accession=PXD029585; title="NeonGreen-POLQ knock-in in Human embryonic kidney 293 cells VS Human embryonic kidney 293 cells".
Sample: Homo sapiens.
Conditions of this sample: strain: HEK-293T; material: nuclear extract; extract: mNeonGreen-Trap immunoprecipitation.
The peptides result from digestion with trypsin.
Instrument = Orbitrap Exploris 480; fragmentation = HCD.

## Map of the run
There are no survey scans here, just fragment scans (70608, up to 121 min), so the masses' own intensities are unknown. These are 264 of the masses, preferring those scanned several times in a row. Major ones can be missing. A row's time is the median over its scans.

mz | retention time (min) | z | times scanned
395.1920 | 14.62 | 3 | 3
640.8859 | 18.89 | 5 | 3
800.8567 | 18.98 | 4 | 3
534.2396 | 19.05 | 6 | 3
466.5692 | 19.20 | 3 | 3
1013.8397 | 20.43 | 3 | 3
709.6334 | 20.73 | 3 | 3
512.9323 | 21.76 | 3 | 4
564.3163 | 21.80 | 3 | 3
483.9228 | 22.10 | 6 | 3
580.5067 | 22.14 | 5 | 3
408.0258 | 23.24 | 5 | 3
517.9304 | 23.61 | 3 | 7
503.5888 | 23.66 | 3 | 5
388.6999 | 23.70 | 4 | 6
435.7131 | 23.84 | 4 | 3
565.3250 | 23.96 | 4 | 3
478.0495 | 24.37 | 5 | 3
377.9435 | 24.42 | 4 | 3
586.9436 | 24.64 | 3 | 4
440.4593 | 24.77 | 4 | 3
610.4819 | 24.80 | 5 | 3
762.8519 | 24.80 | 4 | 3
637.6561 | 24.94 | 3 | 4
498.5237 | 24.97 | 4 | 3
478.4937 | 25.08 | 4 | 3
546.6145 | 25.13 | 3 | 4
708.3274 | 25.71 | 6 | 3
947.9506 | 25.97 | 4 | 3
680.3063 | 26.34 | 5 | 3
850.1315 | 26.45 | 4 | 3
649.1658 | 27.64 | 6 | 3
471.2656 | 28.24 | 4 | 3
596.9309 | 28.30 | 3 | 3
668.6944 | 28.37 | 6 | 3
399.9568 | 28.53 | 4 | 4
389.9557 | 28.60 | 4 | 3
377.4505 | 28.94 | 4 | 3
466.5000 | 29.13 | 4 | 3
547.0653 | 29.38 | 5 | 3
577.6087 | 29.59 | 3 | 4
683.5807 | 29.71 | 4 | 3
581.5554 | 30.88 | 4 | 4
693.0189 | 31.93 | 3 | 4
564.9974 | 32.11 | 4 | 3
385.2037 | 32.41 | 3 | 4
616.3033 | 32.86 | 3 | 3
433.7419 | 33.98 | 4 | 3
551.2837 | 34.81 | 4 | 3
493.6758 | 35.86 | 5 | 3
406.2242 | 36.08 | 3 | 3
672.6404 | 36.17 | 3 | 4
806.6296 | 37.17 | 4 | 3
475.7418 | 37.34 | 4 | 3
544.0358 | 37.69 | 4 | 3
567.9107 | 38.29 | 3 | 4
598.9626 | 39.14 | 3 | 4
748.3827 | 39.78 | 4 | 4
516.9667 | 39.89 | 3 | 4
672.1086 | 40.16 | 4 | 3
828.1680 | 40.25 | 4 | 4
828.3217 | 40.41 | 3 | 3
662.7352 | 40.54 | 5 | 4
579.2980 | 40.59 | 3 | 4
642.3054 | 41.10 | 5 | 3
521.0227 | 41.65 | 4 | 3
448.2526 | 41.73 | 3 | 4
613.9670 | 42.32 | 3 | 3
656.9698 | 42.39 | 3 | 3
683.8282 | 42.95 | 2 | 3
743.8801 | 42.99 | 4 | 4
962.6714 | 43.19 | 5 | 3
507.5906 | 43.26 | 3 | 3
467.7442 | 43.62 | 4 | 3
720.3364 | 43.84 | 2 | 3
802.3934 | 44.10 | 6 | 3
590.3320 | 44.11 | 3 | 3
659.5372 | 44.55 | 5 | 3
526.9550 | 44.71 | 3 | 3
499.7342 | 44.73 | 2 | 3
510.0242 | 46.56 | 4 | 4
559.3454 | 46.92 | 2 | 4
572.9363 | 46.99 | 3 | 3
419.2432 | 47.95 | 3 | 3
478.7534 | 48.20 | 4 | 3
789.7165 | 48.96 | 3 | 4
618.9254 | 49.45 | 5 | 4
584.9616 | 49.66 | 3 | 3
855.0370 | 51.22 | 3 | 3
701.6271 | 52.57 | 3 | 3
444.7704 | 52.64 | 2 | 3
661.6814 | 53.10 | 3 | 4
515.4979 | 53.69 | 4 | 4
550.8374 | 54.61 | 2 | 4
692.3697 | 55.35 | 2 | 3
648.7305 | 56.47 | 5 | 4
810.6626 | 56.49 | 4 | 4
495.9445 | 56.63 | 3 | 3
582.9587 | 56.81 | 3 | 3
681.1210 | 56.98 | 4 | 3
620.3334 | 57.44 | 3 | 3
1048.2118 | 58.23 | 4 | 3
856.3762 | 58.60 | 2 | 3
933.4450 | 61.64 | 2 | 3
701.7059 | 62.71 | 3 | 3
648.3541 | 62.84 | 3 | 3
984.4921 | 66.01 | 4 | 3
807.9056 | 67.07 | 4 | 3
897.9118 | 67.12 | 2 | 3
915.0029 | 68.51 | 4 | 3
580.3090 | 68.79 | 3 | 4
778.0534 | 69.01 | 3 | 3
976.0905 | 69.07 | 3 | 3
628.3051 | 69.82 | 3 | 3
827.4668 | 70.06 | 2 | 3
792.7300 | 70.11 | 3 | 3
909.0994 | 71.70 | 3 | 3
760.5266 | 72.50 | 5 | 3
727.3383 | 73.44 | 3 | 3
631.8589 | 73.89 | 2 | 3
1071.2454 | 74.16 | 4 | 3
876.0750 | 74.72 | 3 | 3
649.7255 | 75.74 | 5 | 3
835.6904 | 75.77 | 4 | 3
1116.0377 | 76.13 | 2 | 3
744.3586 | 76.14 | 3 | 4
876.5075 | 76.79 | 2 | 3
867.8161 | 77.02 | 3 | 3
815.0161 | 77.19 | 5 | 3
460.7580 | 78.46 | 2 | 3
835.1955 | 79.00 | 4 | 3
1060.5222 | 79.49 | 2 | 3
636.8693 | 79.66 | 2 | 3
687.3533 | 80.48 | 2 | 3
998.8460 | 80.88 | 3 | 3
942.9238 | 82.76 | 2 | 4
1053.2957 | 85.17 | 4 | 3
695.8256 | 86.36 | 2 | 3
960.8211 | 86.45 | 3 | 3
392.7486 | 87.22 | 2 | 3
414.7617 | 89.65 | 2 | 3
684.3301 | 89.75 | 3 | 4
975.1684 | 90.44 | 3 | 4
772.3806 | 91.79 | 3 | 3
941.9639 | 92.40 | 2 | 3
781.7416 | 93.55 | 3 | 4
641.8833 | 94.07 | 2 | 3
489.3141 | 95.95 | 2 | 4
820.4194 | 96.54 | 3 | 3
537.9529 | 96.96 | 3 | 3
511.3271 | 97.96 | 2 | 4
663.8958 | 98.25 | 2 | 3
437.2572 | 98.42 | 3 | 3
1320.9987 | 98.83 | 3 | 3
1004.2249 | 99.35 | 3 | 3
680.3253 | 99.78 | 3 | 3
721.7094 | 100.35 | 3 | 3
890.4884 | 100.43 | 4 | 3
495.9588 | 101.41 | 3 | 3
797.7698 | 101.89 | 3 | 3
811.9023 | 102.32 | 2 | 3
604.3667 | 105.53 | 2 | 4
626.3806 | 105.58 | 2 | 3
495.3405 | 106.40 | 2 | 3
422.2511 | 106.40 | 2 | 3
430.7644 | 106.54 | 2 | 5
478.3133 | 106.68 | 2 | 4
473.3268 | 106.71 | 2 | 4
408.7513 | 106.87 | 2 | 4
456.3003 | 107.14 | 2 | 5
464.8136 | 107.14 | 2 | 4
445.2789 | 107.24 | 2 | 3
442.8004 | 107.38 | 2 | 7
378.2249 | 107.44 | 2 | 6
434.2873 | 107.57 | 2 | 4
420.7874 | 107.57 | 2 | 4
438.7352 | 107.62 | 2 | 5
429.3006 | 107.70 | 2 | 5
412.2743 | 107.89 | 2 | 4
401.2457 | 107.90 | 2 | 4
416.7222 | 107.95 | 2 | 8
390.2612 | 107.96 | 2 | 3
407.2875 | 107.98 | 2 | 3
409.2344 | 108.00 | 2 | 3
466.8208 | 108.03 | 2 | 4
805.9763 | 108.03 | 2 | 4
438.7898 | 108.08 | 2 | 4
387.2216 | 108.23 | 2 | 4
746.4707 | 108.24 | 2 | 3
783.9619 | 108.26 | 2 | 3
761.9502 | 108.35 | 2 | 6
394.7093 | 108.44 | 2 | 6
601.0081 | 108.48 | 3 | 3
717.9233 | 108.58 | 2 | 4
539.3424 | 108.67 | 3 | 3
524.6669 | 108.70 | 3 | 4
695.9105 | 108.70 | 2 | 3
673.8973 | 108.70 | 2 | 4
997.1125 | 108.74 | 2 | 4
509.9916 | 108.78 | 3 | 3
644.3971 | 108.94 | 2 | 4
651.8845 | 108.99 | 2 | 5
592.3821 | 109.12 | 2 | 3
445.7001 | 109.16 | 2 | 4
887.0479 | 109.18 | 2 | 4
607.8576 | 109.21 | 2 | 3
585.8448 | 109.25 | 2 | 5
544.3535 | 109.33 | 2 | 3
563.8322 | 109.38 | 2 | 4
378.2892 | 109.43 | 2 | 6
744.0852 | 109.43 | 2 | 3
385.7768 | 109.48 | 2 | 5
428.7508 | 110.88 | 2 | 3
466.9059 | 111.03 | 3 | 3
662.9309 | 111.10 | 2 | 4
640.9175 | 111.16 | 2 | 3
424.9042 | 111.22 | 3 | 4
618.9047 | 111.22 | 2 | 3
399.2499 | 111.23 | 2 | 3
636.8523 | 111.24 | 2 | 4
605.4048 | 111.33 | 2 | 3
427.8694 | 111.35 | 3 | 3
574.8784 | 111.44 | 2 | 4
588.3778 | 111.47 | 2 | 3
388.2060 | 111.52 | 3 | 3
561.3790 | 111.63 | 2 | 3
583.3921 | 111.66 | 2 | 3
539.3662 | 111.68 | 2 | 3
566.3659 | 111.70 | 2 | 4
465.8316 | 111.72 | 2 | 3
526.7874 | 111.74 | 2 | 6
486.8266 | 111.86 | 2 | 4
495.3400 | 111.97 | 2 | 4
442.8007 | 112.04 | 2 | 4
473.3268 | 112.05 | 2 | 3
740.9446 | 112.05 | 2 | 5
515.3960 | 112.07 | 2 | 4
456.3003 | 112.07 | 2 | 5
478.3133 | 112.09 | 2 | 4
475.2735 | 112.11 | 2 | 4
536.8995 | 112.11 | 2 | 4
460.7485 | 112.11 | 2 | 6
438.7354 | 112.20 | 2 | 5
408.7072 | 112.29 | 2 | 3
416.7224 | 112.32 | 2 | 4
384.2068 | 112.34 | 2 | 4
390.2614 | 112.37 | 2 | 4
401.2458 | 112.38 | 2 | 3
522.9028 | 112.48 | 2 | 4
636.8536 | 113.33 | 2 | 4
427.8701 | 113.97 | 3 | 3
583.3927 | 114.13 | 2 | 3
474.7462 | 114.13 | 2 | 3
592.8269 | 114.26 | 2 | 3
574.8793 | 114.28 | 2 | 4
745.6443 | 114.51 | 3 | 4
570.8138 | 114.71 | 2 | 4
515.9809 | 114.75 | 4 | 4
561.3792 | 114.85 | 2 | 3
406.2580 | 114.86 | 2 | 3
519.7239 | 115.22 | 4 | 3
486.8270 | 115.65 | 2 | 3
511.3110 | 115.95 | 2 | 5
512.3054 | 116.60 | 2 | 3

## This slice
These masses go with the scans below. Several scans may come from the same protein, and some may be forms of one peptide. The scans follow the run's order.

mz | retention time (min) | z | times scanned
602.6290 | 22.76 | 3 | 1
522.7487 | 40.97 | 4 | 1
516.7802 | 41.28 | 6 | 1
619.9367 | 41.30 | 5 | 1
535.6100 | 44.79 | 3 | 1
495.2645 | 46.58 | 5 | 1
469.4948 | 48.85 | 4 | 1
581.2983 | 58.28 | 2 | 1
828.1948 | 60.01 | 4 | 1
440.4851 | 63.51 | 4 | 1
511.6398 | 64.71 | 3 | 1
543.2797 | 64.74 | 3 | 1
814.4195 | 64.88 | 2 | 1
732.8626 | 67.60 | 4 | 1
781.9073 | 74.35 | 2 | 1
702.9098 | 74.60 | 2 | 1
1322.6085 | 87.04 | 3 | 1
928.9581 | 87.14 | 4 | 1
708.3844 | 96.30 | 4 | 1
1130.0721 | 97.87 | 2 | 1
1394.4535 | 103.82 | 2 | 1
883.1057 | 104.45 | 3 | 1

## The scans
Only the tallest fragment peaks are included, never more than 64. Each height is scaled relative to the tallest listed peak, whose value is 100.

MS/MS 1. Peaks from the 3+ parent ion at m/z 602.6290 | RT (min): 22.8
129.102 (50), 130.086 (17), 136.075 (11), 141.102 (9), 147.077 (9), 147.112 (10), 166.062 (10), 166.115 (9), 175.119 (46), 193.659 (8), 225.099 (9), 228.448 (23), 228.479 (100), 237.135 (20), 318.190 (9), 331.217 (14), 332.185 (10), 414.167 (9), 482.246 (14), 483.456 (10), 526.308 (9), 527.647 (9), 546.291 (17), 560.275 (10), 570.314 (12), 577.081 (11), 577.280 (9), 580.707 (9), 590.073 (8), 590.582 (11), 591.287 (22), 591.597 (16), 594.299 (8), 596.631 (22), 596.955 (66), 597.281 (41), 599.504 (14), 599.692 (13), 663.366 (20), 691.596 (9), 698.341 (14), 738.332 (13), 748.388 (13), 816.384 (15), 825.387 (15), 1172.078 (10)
Identified fragments:
  175.119 y1
  331.217 y2
  166.115 y2 2+
  825.387 y12 2+
  526.308 b4
  663.366 b5
  332.185 b5 2+
  482.246 b7 2+
  738.332 b11 2+
  816.384 b12 2+
  596.631 precursor-H2O 3+
  596.955 precursor-NH3 3+
Likeliest peptide: RQQLHWNMHEDRR (0.99)

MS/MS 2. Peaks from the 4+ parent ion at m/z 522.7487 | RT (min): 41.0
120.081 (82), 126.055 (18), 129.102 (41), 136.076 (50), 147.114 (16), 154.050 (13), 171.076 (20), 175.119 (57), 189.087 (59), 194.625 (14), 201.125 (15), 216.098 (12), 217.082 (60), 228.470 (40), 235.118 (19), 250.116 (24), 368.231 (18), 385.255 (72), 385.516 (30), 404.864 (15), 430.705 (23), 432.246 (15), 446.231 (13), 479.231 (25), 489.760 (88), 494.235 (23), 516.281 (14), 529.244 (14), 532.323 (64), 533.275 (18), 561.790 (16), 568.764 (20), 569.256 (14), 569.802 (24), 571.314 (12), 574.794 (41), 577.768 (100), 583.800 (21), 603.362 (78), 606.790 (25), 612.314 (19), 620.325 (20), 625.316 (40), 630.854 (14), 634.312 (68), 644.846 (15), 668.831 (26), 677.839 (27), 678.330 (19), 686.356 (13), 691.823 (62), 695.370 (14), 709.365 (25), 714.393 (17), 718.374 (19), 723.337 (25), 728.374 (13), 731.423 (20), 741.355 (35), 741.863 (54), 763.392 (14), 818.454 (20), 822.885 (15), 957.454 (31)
Identified fragments:
  175.119 y1
  194.625 y3 2+
  529.244 y9 2+
  577.768 y10 2+
  385.516 y10 3+
  634.312 y11 2+
  691.823 y12 2+
  741.355 y13 2+
  822.885 y14 2+
  217.082 b2
  568.764 y10-H2O 2+
  569.256 y10-NH3 2+
  189.087 a2
  136.076 Y immonium
  741.863 y13 2+ iso1
Likeliest peptide: SELNYVDIPHSNSEDGRR (0.99)

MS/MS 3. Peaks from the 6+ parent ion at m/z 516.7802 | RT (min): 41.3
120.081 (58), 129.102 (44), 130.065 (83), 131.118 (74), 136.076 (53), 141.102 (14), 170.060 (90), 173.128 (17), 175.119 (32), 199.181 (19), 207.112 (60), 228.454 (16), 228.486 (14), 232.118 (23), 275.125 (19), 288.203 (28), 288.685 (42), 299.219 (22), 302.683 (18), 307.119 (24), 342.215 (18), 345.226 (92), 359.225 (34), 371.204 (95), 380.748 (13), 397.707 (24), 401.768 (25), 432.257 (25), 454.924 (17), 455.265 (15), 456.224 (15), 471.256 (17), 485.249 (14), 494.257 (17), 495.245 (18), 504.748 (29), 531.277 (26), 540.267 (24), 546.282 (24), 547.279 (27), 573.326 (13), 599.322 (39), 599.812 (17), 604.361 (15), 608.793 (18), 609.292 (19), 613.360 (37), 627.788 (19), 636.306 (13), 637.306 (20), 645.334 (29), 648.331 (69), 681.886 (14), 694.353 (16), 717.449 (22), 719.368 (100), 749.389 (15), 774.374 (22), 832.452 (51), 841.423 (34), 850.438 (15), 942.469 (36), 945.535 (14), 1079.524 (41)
Identified fragments:
  175.119 y1
  645.334 y5
  774.374 y6
  456.224 y7 2+
  504.748 y8 2+
  371.204 b3
  120.081 b2-NH3 2+
  832.452 b7-H2O
Likeliest peptide: VRDPREPKPNPPVLHIIEPHEVEQNR (0.90)
Probable second peptide in the scan: HGKAPILIATDVASR/3 at m/z 516.97, with y4 432.257, b6 604.361, y6 648.331, y7 719.368, y9 945.535

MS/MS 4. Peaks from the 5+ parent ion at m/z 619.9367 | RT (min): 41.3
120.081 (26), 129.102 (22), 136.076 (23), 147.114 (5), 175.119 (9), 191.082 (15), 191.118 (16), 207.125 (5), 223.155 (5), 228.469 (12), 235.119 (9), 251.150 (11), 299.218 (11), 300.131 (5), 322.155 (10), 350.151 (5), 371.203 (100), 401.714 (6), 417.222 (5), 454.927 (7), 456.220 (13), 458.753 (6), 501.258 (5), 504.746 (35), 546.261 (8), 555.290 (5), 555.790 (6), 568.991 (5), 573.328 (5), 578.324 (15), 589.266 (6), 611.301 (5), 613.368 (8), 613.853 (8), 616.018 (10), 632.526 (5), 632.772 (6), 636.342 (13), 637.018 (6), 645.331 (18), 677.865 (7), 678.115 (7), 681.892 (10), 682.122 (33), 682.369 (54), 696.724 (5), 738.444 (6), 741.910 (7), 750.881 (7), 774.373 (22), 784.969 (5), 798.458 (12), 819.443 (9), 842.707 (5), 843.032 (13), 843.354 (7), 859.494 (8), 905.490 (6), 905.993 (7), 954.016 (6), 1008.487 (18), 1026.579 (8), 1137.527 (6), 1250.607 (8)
Same neutral mass as scan 3, in a different charge state and at about the same time. Shared peaks include scan 3's b3, y1, y5, y6, y7 2+ and y8 2+.
Identified fragments:
  175.119 y1
  417.222 y3
  546.261 y4
  645.331 y5
  774.373 y6
  456.220 y7 2+
  1008.487 y8
  504.746 y8 2+
  1137.527 y9
  1250.607 y10
  750.881 y12 2+
  905.490 y15 2+
  954.016 y16 2+
  636.342 y16 3+
  371.203 b3
  741.910 b13 2+
  798.458 b14 2+
  578.324 b15 3+
  616.018 b16 3+
  696.724 b18 3+
  120.081 b2-NH3 2+
  207.125 PH-CO internal
  223.155 LH-CO internal
  235.119 PH internal
  251.150 LH internal
  905.993 y15 2+ iso1
Likeliest peptide: VRDPREPKPNPPVLHIIEPHEVEQNR (0.99)

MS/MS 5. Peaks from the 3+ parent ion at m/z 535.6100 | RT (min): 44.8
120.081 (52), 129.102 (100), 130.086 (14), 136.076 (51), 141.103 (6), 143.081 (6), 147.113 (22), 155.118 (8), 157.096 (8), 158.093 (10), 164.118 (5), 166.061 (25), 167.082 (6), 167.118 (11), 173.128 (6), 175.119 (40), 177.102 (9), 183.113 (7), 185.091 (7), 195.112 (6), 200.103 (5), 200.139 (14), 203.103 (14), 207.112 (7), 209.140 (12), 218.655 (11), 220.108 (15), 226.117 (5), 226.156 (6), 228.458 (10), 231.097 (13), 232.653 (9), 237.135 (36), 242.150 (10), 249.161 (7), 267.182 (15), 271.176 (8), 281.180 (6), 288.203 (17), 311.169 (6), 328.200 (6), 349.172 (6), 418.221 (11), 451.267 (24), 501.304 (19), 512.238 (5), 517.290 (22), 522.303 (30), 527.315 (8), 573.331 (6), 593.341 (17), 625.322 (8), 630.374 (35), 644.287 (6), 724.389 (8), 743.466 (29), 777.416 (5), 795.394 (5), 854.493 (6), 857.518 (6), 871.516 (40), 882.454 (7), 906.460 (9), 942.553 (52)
Identified fragments:
  147.113 y1
  501.304 y4
  777.416 y6
  906.460 y7
  231.097 b2
  129.102 y1-H2O
  130.086 y1-NH3
  242.150 y4-H2O 2+
  203.103 a2
  120.081 F immonium
Likeliest peptide: TEIQNIEFEPKEK (0.90)
Probable second peptide in the scan: KAQLIVGWR/2 at m/z 535.83, with y1 175.119, b2 200.139, b3 328.200, y3 418.221, y4 517.290, y5 630.374, y7 871.516, y8 942.553

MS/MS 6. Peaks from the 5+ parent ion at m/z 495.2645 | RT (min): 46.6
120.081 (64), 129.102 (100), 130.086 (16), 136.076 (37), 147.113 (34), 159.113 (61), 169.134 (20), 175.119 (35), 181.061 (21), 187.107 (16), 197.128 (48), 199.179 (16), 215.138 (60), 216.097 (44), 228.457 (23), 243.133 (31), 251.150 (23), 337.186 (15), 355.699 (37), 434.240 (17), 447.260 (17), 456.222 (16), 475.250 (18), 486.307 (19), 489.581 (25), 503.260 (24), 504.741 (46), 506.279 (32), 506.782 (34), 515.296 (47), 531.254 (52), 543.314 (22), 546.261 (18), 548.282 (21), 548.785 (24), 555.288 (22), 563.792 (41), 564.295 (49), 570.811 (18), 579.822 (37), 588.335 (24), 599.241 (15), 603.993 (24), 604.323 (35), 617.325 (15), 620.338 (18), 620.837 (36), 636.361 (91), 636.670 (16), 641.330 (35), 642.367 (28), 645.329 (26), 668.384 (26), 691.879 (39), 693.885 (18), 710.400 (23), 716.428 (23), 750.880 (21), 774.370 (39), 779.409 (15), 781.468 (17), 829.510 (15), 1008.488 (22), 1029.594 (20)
Relative to scan 3, this peptide measures about 623.35 Da lighter. Recurring here: scan 3's y1, y5, y6, y7 2+ and y8 2+.
Identified fragments:
  175.119 y1
  546.261 y4
  645.329 y5
  774.370 y6
  456.222 y7 2+
  1008.488 y8
  504.741 y8 2+
  750.880 y12 2+
  603.993 y15 3+
  668.384 b12 2+
  337.186 b3-H2O
  434.240 b4-H2O
  548.282 b5-H2O
  604.323 y15 3+ iso1
Likeliest peptide: EPKPNPPVLHIIEPHEVEQNR (0.90)

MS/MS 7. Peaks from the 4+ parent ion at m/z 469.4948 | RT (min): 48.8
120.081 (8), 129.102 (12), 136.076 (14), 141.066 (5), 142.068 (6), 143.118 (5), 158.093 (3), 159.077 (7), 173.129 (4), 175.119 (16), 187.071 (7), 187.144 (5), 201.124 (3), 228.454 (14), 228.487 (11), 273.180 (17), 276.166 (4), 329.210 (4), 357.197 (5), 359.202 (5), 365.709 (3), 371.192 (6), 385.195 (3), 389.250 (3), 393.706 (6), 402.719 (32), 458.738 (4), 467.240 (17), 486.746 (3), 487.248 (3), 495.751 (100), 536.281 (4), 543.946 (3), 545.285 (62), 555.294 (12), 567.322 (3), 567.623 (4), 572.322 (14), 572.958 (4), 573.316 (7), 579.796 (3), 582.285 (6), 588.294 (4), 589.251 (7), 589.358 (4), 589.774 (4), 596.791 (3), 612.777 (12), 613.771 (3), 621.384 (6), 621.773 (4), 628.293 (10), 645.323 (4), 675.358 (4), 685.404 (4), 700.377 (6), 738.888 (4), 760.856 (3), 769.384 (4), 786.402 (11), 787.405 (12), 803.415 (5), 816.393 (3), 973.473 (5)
Identified fragments:
  589.358 y5
  545.285 y9 2+
  371.192 b3
  786.402 b7
  129.102 y1-H2O
  572.322 y5-NH3
  700.377 y6-H2O
  536.281 y9-H2O 2+
  769.384 b7-NH3
Likeliest peptide: EQLSSLQEELESLLEK (0.60)

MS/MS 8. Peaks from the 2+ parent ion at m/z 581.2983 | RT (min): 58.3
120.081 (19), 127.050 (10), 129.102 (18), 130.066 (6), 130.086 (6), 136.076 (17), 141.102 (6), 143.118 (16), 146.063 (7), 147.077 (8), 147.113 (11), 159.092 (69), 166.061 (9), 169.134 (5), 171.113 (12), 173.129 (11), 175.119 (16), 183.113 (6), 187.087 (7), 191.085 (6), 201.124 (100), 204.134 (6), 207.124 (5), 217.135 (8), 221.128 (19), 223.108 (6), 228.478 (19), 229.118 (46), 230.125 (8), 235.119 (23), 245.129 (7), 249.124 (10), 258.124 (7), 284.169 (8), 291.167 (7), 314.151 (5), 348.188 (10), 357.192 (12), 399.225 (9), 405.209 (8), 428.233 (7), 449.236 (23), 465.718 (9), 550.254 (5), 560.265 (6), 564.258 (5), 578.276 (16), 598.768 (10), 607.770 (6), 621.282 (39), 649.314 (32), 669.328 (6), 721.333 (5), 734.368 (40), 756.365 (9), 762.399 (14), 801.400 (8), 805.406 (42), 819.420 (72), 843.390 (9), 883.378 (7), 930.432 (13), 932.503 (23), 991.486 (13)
Identified fragments:
  175.119 y1
  405.209 y3
  621.282 y5
  734.368 y6
  805.406 y7
  991.486 y8
  171.113 b2
  357.192 b3
  428.233 b4
  143.118 a2
  159.092 W immonium
Likeliest peptide: GLWAISETER (0.99)
Probable second peptide in the scan: DIIGLAETGSGK/2 at m/z 580.81, with y1 147.113, y2 204.134, b2 229.118, y3 291.167, y4 348.188, b4 399.225, y5 449.236, y6 578.276, y7 649.314, y8 762.399, y9 819.420, y10 932.503

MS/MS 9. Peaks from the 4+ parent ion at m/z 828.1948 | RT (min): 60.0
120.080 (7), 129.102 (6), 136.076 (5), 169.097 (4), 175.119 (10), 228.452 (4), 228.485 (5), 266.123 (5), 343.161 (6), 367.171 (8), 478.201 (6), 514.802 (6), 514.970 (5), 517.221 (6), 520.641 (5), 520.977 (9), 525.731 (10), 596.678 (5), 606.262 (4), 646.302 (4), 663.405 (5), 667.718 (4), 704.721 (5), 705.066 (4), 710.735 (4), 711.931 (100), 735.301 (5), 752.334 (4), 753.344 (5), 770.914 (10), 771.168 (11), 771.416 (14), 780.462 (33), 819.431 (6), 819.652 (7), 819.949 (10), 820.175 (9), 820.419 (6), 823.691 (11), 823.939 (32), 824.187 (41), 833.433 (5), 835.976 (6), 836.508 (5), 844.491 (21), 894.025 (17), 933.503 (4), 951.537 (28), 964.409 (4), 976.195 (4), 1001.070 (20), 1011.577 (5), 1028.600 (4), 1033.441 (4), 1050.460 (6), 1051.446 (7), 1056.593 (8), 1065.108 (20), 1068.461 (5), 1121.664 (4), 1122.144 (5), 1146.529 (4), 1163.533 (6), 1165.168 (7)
Identified fragments:
  175.119 y1
  1028.600 y8
  514.802 y8 2+
  663.405 y11 2+
  711.931 y12 2+
  780.462 y13 2+
  520.641 y13 3+
  844.491 y14 2+
  894.025 y15 2+
  951.537 y16 2+
  1001.070 y17 2+
  667.718 y17 3+
  1065.108 y18 2+
  1165.168 y20 2+
  770.914 y26 4+
  367.171 b3
  752.334 b6
  1068.461 b9
  1011.577 y8-NH3
  835.976 y14-NH3 2+
  1056.593 y18-NH3 2+
  478.201 b4-NH3
  606.262 b5-NH3
  735.301 b6-NH3
  964.409 b8-NH3
  1050.460 b9-H2O
  1051.446 b9-NH3
  525.731 b9-H2O 2+
  1163.533 b10-H2O
  646.302 b11-H2O 2+
  753.344 b13-H2O 2+
  823.691 precursor-H2O 4+
  823.939 precursor-NH3 4+
  169.097 PA internal
  266.123 HQ internal
  343.161 QVD internal
  136.076 Y immonium
  520.977 y13 3+ iso1
  771.168 y26 4+ iso1
  771.416 y26 4+ iso2
  824.187 precursor-NH3 4+ iso1
Likeliest peptide: QTHQQETQSIQVDVQHPALIPVLRPYQR (0.99)

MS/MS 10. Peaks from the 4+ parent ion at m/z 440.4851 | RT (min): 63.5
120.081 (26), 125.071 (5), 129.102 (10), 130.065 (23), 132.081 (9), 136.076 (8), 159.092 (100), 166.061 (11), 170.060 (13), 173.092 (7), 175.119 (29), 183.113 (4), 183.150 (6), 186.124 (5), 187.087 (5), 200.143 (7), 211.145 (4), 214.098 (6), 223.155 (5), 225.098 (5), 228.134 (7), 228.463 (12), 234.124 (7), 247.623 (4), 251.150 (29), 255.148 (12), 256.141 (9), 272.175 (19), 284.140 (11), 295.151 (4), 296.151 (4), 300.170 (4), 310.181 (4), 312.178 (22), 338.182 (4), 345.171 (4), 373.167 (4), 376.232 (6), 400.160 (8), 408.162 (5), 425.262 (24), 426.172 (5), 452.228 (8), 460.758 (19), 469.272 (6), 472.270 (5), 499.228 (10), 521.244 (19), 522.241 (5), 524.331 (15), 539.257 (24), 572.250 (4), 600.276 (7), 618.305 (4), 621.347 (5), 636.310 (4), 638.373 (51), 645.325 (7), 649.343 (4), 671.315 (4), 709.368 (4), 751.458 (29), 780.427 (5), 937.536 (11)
Identified fragments:
  175.119 y1
  312.178 y2
  425.262 y3
  524.331 y4
  638.373 y5
  751.458 y6
  376.232 y6 2+
  937.536 y7
  469.272 y7 2+
  251.150 b2
  338.182 b3
  452.228 b4
  539.257 b5
  636.310 b6
  618.305 b10 2+
  295.151 y2-NH3
  621.347 y5-NH3
  460.758 y7-NH3 2+
  521.244 b5-H2O
  223.155 a2
  225.098 HS internal
  228.134 LN internal
  272.175 WL-CO internal
  284.140 PW internal
  300.170 WL internal
  345.171 WW-CO internal
  373.167 WW internal
  426.172 HSNS internal
  159.092 W immonium
Likeliest peptide: IHSNSPWWLNVIHR (0.99)

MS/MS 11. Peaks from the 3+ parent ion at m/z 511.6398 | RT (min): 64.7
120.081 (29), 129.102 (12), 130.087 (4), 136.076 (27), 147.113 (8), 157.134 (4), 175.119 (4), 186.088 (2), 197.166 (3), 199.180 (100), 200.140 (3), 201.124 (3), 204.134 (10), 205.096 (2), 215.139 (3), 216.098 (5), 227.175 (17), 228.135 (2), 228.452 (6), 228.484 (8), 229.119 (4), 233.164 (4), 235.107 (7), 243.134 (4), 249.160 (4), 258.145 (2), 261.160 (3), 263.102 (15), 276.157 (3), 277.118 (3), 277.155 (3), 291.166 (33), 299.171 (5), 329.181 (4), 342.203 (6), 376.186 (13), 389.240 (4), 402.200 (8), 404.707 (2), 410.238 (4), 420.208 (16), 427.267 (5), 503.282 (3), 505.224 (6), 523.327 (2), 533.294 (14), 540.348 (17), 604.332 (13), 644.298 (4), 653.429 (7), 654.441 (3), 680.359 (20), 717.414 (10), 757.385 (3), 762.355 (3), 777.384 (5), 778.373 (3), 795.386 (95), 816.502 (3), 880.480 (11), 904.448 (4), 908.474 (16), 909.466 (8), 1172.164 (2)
Identified fragments:
  147.113 y1
  276.157 y2
  389.240 y3
  503.282 y4
  604.332 y5
  717.414 y6
  880.480 y7
  427.267 b4
  540.348 b5
  653.429 b6
  816.502 b7
  129.102 y1-H2O
  130.087 y1-NH3
  258.145 y2-H2O
  410.238 b4-NH3
  523.327 b5-NH3
  136.076 Y immonium
Likeliest peptide: KLGQLLYLTNLEK (0.99)
Probable second peptide in the scan: LIDFLESGK/2 at m/z 511.28, with y2 204.134, b2 227.175, y3 291.166, b3 342.203, y4 420.208, y5 533.294, y6 680.359, y7 795.386, y8 908.474

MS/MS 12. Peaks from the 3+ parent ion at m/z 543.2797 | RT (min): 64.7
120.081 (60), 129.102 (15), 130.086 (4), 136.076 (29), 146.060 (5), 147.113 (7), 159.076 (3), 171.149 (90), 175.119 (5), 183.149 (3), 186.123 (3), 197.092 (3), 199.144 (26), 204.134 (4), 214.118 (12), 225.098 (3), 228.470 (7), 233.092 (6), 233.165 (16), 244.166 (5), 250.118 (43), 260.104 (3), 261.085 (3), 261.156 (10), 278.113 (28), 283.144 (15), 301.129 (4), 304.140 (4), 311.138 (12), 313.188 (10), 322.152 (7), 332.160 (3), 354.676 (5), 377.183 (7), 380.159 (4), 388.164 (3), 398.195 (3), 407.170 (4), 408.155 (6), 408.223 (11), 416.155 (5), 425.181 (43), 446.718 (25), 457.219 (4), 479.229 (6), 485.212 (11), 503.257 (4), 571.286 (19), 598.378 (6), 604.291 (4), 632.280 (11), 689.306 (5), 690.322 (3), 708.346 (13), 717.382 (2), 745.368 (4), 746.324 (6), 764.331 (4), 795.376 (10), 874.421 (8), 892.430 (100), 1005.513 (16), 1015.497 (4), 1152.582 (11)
Identified fragments:
  147.113 y1
  204.134 y2
  261.156 y3
  408.223 y4
  571.286 y5
  708.346 y6
  354.676 y6 2+
  795.376 y7
  398.195 y7 2+
  892.430 y8
  446.718 y8 2+
  1005.513 y9
  503.257 y9 2+
  1152.582 y10
  199.144 b2
  313.188 b3
  129.102 y1-H2O
  130.086 y1-NH3
  186.123 y2-H2O
  874.421 y8-H2O
  171.149 a2
  214.118 VN internal
  225.098 SH internal
  250.118 NY-CO internal
  278.113 NY internal
  283.144 YF-CO internal
  301.129 HY internal
  304.140 PSH-H2O internal
  311.138 YF internal
  322.152 PSH internal
  377.183 VNY internal
  425.181 NYF internal
  485.212 PSHY internal
  632.280 PSHYF internal
  689.306 PSHYFG internal
  120.081 F immonium
  136.076 Y immonium
Likeliest peptide: VVNYFIPSHYFGGK (0.99)

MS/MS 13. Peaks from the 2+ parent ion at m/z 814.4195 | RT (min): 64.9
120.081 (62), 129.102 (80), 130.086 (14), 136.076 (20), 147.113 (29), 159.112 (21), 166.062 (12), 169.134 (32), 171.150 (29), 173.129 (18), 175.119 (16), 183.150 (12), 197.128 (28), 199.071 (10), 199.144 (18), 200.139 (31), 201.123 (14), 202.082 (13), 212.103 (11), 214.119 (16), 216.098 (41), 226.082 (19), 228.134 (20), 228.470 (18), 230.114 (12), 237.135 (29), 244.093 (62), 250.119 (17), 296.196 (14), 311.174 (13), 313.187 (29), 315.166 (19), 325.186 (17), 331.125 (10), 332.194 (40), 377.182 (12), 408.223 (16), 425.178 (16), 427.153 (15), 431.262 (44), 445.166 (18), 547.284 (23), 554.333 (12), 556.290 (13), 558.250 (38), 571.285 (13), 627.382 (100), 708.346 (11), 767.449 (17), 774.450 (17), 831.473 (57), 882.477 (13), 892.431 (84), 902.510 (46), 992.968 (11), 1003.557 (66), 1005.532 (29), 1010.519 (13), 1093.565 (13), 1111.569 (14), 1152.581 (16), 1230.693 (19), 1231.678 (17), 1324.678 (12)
Same neutral mass as scan 12, at another charge and at about the same time. Shared peaks include scan 12's b2, b3, y1, y4, y5, y6, y8 and y10.
Identified fragments:
  147.113 y1
  408.223 y4
  571.285 y5
  708.346 y6
  892.431 y8
  1152.581 y10
  199.144 b2
  313.187 b3
  129.102 y1-H2O
  130.086 y1-NH3
  171.150 a2
  377.182 VNY internal
  120.081 F immonium
  136.076 Y immonium
Likeliest peptide: VVNYFIPSHYFGGK (0.99)
Probable second peptide in the scan: NESNIKPVQTVNITAGFPVVGQK/3 at m/z 814.11, with b2 244.093, b3 331.125, y3 332.194, y4 431.262, b4 445.166, b5 558.250, y6 627.382, y7 774.450, y8 831.473, y9 902.510, y10 1003.557, b9 1010.519, b10 1111.569, b12 1324.678

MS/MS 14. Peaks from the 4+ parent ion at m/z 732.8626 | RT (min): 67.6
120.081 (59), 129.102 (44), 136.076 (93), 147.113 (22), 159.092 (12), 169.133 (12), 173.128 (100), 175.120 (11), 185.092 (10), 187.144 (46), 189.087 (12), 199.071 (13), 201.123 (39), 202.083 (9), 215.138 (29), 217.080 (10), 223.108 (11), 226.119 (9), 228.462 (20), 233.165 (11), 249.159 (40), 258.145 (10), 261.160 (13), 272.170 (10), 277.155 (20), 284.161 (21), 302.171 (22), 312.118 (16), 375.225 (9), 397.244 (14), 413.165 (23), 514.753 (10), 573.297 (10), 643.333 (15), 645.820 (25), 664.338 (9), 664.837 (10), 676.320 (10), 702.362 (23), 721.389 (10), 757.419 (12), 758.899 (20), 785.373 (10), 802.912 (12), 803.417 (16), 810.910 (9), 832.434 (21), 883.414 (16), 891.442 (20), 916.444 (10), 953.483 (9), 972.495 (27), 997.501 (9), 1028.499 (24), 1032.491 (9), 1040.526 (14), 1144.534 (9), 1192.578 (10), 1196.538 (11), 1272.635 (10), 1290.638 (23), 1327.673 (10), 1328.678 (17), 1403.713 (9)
Identified fragments:
  147.113 y1
  375.225 y3
  676.320 y6
  891.442 y8
  1028.499 y9
  514.753 y9 2+
  1290.638 y11
  645.820 y11 2+
  1403.713 y12
  702.362 y12 2+
  758.899 y13 2+
  832.434 y14 2+
  953.483 y16 2+
  1040.526 y18 2+
  201.123 b2
  302.171 b3
  129.102 y1-H2O
  258.145 y2-H2O
  1272.635 y11-H2O
  284.161 b3-H2O
  397.244 b4-H2O
  173.128 a2
  187.144 IT-CO internal
  189.087 SE-CO internal
  199.071 SE-H2O internal
  202.083 SN internal
  215.138 IT internal
  217.080 SE internal
  233.165 FL-CO internal
  249.159 IY-CO internal
  261.160 FL internal
  277.155 IY internal
  120.081 F immonium
  136.076 Y immonium
Likeliest peptide: SITLMSSESSNQFLIYVHSKGEDVEK (0.99)

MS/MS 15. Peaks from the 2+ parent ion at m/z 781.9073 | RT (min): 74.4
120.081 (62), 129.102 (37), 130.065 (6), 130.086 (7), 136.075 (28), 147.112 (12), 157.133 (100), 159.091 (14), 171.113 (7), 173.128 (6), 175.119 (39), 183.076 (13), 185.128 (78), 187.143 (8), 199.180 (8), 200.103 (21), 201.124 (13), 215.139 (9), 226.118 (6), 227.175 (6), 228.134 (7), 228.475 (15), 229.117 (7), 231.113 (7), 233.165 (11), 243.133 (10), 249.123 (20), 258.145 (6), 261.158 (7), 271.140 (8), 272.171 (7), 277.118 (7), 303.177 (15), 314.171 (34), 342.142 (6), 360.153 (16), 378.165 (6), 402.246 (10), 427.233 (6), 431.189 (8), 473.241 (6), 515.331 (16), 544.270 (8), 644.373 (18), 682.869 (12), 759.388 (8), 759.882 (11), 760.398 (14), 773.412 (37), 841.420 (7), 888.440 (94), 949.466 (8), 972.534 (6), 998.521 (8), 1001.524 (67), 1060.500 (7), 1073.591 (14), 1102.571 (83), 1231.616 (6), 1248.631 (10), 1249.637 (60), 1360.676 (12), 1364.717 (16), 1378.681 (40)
Identified fragments:
  175.119 y1
  303.177 y2
  402.246 y3
  515.331 y4
  644.373 y5
  773.412 y6
  888.440 y7
  1001.524 y8
  1102.571 y9
  1249.637 y10
  1378.681 y11
  185.128 b2
  314.171 b3
  1360.676 y11-H2O
  544.270 b5-H2O
  157.133 a2
  187.143 TI-CO internal
  201.124 ID-CO internal
  215.139 TI internal
  228.134 VQ internal
  229.117 ID internal
  231.113 FT-H2O internal
  243.133 IE internal
  249.123 FT internal
  277.118 EF internal
  360.153 EFT-H2O internal
  378.165 EFT internal
  120.081 F immonium
Likeliest peptide: AIEFTIDEELVQR (0.99)

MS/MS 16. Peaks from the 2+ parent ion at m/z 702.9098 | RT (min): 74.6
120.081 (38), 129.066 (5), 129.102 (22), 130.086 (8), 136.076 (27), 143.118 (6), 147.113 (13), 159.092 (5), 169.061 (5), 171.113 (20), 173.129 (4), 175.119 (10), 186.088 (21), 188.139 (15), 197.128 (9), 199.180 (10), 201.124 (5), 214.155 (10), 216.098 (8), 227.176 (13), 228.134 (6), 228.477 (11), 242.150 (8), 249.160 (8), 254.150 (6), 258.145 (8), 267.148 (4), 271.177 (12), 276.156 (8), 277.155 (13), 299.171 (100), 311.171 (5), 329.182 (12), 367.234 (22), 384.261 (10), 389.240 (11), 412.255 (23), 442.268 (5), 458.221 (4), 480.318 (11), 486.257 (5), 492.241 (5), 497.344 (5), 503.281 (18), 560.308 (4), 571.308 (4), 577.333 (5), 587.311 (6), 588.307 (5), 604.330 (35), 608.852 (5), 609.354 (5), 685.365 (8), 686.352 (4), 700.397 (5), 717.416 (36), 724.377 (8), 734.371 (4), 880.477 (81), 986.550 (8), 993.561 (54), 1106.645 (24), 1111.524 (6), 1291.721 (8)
Against scan 11, the neutral mass is about 128.09 Da lighter. Recurring here: scan 11's y1, y2, y3, y4, y5, y6 and y7. Shifted by that mass: scan 11's b4 to 299.171 (b3 here), b5 to 412.255 (b4 here).
Identified fragments:
  147.113 y1
  276.156 y2
  389.240 y3
  503.281 y4
  604.330 y5
  717.416 y6
  880.477 y7
  993.561 y8
  1106.645 y9
  1291.721 y11
  171.113 b2
  299.171 b3
  412.255 b4
  129.102 y1-H2O
  130.086 y1-NH3
  258.145 y2-H2O
  486.257 y4-NH3
  608.852 y10-H2O 2+
  143.118 a2
  271.177 a3
  384.261 a4
  186.088 GQ internal
  199.180 LL-CO internal
  214.155 QL-CO internal
  216.098 TN internal
  227.176 LL internal
  228.134 NL internal
  242.150 QL internal
  249.160 LY-CO internal
  277.155 LY internal
  311.171 LTN-H2O internal
  329.182 LTN internal
  442.268 LTNL internal
  136.076 Y immonium
  609.354 y10-H2O 2+ iso1
Likeliest peptide: LGQLLYLTNLEK (0.99)

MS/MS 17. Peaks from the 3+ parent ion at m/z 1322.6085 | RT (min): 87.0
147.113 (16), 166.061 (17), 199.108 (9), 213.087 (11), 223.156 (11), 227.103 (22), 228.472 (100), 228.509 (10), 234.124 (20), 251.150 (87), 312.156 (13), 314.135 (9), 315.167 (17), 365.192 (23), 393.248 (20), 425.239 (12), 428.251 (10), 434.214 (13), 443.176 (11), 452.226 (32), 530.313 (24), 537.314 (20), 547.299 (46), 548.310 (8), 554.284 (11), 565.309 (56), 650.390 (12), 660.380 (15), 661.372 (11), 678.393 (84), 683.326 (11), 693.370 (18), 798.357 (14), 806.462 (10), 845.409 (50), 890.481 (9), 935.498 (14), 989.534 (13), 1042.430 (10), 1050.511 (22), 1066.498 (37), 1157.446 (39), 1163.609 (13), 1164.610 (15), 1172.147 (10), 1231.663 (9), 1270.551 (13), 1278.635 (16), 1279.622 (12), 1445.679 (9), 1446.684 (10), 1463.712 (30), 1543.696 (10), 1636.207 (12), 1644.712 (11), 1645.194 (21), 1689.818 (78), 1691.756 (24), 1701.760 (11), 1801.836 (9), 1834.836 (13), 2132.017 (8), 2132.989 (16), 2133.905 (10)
Identified fragments:
  147.113 y1
  393.248 y3
  530.313 y4
  693.370 y5
  806.462 y6
  935.498 y7
  1050.511 y8
  1163.609 y9
  1278.635 y10
  1463.712 y12
  1689.818 y14
  845.409 y14 2+
  1066.498 y18 2+
  1644.712 y28 2+
  251.150 b2
  365.192 b3
  452.226 b4
  565.309 b5
  678.393 b6
  890.481 b8
  989.534 b9
  1231.663 b11
  1834.836 b16
  1446.684 y12-NH3
  1801.836 y15-NH3
  1636.207 y28-NH3 2+
  434.214 b4-H2O
  547.299 b5-H2O
  660.380 b6-H2O
  661.372 b6-NH3
  223.156 a2
  537.314 a5
  199.108 PE-CO internal
  213.087 PD internal
  227.103 PE internal
  312.156 PDV internal
  314.135 PES internal
  315.167 NSI internal
  425.239 IPDV internal
  428.251 NSII internal
  443.176 PESE internal
  554.284 PDVLE internal
  683.326 PDVLEE internal
  1164.610 y9 iso1
Likeliest peptide: LHNSIIPDVLEEDEDDPESEPEGQDIDELYHFVK (0.99)

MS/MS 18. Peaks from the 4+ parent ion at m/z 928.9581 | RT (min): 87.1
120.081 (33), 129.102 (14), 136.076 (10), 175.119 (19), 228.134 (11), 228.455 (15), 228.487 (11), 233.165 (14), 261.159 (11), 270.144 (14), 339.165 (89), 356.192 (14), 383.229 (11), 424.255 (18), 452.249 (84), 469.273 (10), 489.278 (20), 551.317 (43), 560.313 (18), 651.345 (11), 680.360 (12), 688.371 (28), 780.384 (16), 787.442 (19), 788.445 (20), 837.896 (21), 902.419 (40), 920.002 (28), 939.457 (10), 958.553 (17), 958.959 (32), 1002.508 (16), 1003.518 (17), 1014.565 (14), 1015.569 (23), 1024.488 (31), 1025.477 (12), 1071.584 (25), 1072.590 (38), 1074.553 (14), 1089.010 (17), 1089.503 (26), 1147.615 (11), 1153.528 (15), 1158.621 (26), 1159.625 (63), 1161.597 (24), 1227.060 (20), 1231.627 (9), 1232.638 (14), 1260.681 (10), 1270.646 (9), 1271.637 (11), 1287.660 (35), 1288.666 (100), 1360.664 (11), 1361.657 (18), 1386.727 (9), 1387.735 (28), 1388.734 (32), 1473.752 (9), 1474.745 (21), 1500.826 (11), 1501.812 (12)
Identified fragments:
  175.119 y1
  651.345 y12 2+
  780.384 y14 2+
  837.896 y15 2+
  902.419 y16 2+
  958.959 y17 2+
  1024.488 y18 2+
  1089.010 y19 2+
  1153.528 y20 2+
  1227.060 y21 2+
  261.159 b2
  1147.615 b11
  1260.681 b12
  233.165 a2
  270.144 APT internal
  120.081 F immonium
  1089.503 y19 2+ iso1
Likeliest peptide: LFSNTVKGQTAIFEEMIEDEEGLVDDRAPTTTR (0.90)

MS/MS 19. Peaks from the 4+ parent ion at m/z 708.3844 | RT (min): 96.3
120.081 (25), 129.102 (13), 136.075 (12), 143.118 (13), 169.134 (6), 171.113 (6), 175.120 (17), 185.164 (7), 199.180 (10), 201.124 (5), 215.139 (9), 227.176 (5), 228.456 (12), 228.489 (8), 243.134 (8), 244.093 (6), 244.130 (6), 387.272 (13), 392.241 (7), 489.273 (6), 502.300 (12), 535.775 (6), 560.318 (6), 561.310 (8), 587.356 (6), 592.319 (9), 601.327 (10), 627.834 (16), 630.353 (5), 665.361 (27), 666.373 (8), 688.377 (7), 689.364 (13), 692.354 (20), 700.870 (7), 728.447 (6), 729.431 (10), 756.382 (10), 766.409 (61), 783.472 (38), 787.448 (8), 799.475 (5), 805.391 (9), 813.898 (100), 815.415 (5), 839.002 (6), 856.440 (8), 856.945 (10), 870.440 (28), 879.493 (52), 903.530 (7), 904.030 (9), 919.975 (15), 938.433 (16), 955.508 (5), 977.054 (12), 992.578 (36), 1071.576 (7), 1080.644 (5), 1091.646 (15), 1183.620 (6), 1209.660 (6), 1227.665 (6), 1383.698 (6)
Identified fragments:
  175.120 y1
  387.272 y3
  502.300 y4
  665.361 y5
  766.409 y6
  879.493 y7
  992.578 y8
  1091.646 y9
  1071.576 y18 2+
  244.130 b2
  561.310 b5
  689.364 b6
  535.775 b9 2+
  1183.620 b10
  592.319 b10 2+
  627.834 b11 2+
  1383.698 b12
  692.354 b12 2+
  756.382 b13 2+
  813.898 b14 2+
  870.440 b15 2+
  919.975 b16 2+
  815.415 b21 3+
  805.391 b14-NH3 2+
  199.180 II-CO internal
  215.139 IT internal
  227.176 II internal
  244.093 QD internal
  120.081 F immonium
  136.075 Y immonium
Likeliest peptide: KDGFLQPHFLAEQDIVIITYDVLR (0.99)

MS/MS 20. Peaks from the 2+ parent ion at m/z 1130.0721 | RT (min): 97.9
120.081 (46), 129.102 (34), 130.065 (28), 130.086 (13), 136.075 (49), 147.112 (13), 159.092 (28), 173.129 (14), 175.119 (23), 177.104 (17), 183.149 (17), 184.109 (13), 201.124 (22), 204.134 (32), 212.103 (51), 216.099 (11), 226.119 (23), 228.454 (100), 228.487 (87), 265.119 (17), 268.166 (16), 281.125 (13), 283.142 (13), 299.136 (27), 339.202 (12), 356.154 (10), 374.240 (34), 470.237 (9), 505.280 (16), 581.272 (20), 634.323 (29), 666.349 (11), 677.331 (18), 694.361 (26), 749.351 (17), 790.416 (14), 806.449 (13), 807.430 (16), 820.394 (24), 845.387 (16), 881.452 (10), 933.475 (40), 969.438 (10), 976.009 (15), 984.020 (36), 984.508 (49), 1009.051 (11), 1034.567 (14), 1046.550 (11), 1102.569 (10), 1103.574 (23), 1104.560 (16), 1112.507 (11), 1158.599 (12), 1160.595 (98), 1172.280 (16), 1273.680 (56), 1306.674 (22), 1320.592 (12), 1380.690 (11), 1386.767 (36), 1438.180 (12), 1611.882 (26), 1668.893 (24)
Identified fragments:
  147.112 y1
  204.134 y2
  374.240 y4
  505.280 y5
  634.323 y6
  749.351 y7
  820.394 y8
  933.475 y9
  1046.550 y10
  1103.574 y11
  1160.595 y12
  1273.680 y13
  1386.767 y14
  1611.882 y16
  806.449 y16 2+
  1668.893 y17
  984.020 y20 2+
  129.102 y1-H2O
  130.086 y1-NH3
  969.438 b9-NH3
  265.119 a2
  281.125 PNS-H2O internal
  283.142 GPQ internal
  299.136 PNS internal
  339.202 PQL internal
  356.154 PNSG internal
  581.272 PNSGPQ internal
  136.075 Y immonium
Likeliest peptide: EYPNSGPQLLGGILADEMGLGK (0.99)

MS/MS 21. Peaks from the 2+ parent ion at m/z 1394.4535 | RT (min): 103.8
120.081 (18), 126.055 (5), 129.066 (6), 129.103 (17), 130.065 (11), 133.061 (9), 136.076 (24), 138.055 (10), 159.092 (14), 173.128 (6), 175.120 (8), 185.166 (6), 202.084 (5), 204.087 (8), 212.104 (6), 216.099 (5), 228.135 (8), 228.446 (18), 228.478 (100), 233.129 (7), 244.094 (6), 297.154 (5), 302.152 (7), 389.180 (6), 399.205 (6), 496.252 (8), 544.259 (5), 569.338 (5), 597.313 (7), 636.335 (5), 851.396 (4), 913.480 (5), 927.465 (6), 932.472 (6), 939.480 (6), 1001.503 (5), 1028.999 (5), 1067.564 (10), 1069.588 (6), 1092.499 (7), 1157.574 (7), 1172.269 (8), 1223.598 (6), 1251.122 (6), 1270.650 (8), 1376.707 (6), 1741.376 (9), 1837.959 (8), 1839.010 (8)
Identified fragments: none
Likeliest peptide: no confident match

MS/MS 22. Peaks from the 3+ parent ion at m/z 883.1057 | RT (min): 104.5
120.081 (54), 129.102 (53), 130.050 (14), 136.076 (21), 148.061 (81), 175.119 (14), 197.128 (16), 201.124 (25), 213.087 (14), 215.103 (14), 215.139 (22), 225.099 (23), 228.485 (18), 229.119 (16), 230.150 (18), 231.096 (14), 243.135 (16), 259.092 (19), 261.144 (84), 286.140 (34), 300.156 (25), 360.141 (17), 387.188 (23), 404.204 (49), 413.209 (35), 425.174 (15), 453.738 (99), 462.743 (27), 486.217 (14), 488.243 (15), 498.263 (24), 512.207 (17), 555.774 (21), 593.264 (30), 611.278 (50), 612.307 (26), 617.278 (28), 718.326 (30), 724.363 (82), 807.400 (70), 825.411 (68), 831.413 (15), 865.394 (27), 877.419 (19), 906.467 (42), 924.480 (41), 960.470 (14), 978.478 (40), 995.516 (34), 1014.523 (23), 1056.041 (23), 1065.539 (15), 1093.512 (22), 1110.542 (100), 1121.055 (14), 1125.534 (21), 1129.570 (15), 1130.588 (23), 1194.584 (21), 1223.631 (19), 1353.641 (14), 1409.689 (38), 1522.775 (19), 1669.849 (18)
Identified fragments:
  148.061 y1
  261.144 y2
  877.419 y7
  1125.534 y9
  1353.641 y11
  225.099 b2
  425.174 b4
  512.207 b5
  611.278 b6
  724.363 b7
  825.411 b8
  413.209 b8 2+
  924.480 b9
  462.743 b9 2+
  995.516 b10
  498.263 b10 2+
  1110.542 b11
  555.774 b11 2+
  1223.631 b12
  1409.689 b14
  1522.775 b15
  1669.849 b16
  1014.523 b19 2+
  1129.570 b21 2+
  130.050 y1-H2O
  243.135 y2-H2O
  593.264 b6-H2O
  807.400 b8-H2O
  404.204 b8-H2O 2+
  906.467 b9-H2O
  453.738 b9-H2O 2+
  1056.041 b20-H2O 2+
  1121.055 b21-NH3 2+
  197.128 LT-H2O internal
  201.124 TV internal
  213.087 ET-H2O internal
  215.139 LT internal
  229.119 DL internal
  230.150 TK internal
  231.096 ET internal
  259.092 EE internal
  286.140 VAD internal
  300.156 ADL internal
  360.141 ETE internal
  387.188 EASV internal
  120.081 F immonium
Likeliest peptide: HSEASVLTVADLADLFTKETEELE (0.99)

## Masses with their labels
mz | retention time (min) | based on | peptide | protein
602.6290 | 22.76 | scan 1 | RQQLHWNMHEDRR | SHPRH
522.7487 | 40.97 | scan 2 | SELNYVDIPHSNSEDGRR | SHPRH
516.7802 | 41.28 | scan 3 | VRDPREPKPNPPVLHIIEPHEVEQNR | SHPRH
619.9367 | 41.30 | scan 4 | VRDPREPKPNPPVLHIIEPHEVEQNR | SHPRH
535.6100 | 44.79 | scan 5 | TEIQNIEFEPKEK | SHPRH
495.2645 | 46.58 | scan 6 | EPKPNPPVLHIIEPHEVEQNR | SHPRH
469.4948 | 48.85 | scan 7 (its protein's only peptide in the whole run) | EQLSSLQEELESLLEK (uncertain) | TAF7, if the peptide is right (rests on one peptide)
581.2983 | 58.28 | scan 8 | GLWAISETER | SHPRH
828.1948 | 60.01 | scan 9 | QTHQQETQSIQVDVQHPALIPVLRPYQR | SHPRH
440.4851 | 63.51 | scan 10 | IHSNSPWWLNVIHR | SHPRH
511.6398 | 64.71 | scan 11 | KLGQLLYLTNLEK | SHPRH
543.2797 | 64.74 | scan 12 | VVNYFIPSHYFGGK | SHPRH
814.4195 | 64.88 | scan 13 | VVNYFIPSHYFGGK | SHPRH
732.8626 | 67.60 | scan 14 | SITLMSSESSNQFLIYVHSKGEDVEK | SHPRH
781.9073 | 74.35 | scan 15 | AIEFTIDEELVQR | SHPRH
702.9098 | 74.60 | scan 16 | LGQLLYLTNLEK | SHPRH
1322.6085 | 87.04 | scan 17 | LHNSIIPDVLEEDEDDPESEPEGQDIDELYHFVK | SHPRH
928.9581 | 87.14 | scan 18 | LFSNTVKGQTAIFEEMIEDEEGLVDDRAPTTTR | SHPRH
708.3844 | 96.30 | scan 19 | KDGFLQPHFLAEQDIVIITYDVLR | SHPRH
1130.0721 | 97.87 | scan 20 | EYPNSGPQLLGGILADEMGLGK | SHPRH
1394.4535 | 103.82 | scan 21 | no label | -
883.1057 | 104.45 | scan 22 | HSEASVLTVADLADLFTKETEELE | SHPRH

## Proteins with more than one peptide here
- Scans 1, 2, 3, 4, 5, 6, 8, 9, 10, 11, 12, 13, 14, 15, 16, 17, 18, 19, 20 and 22: 18 peptides of E3 ubiquitin-protein ligase SHPRH (SHPRH, Q149N8). These scans cover residues 18-30, 137-162, 248-309, 358-379, 407-420, 424-436, 753-794, 1135-1161, 1257-1299, 1364-1389, 1406-1418 and 1660-1683 of its 1683 residues.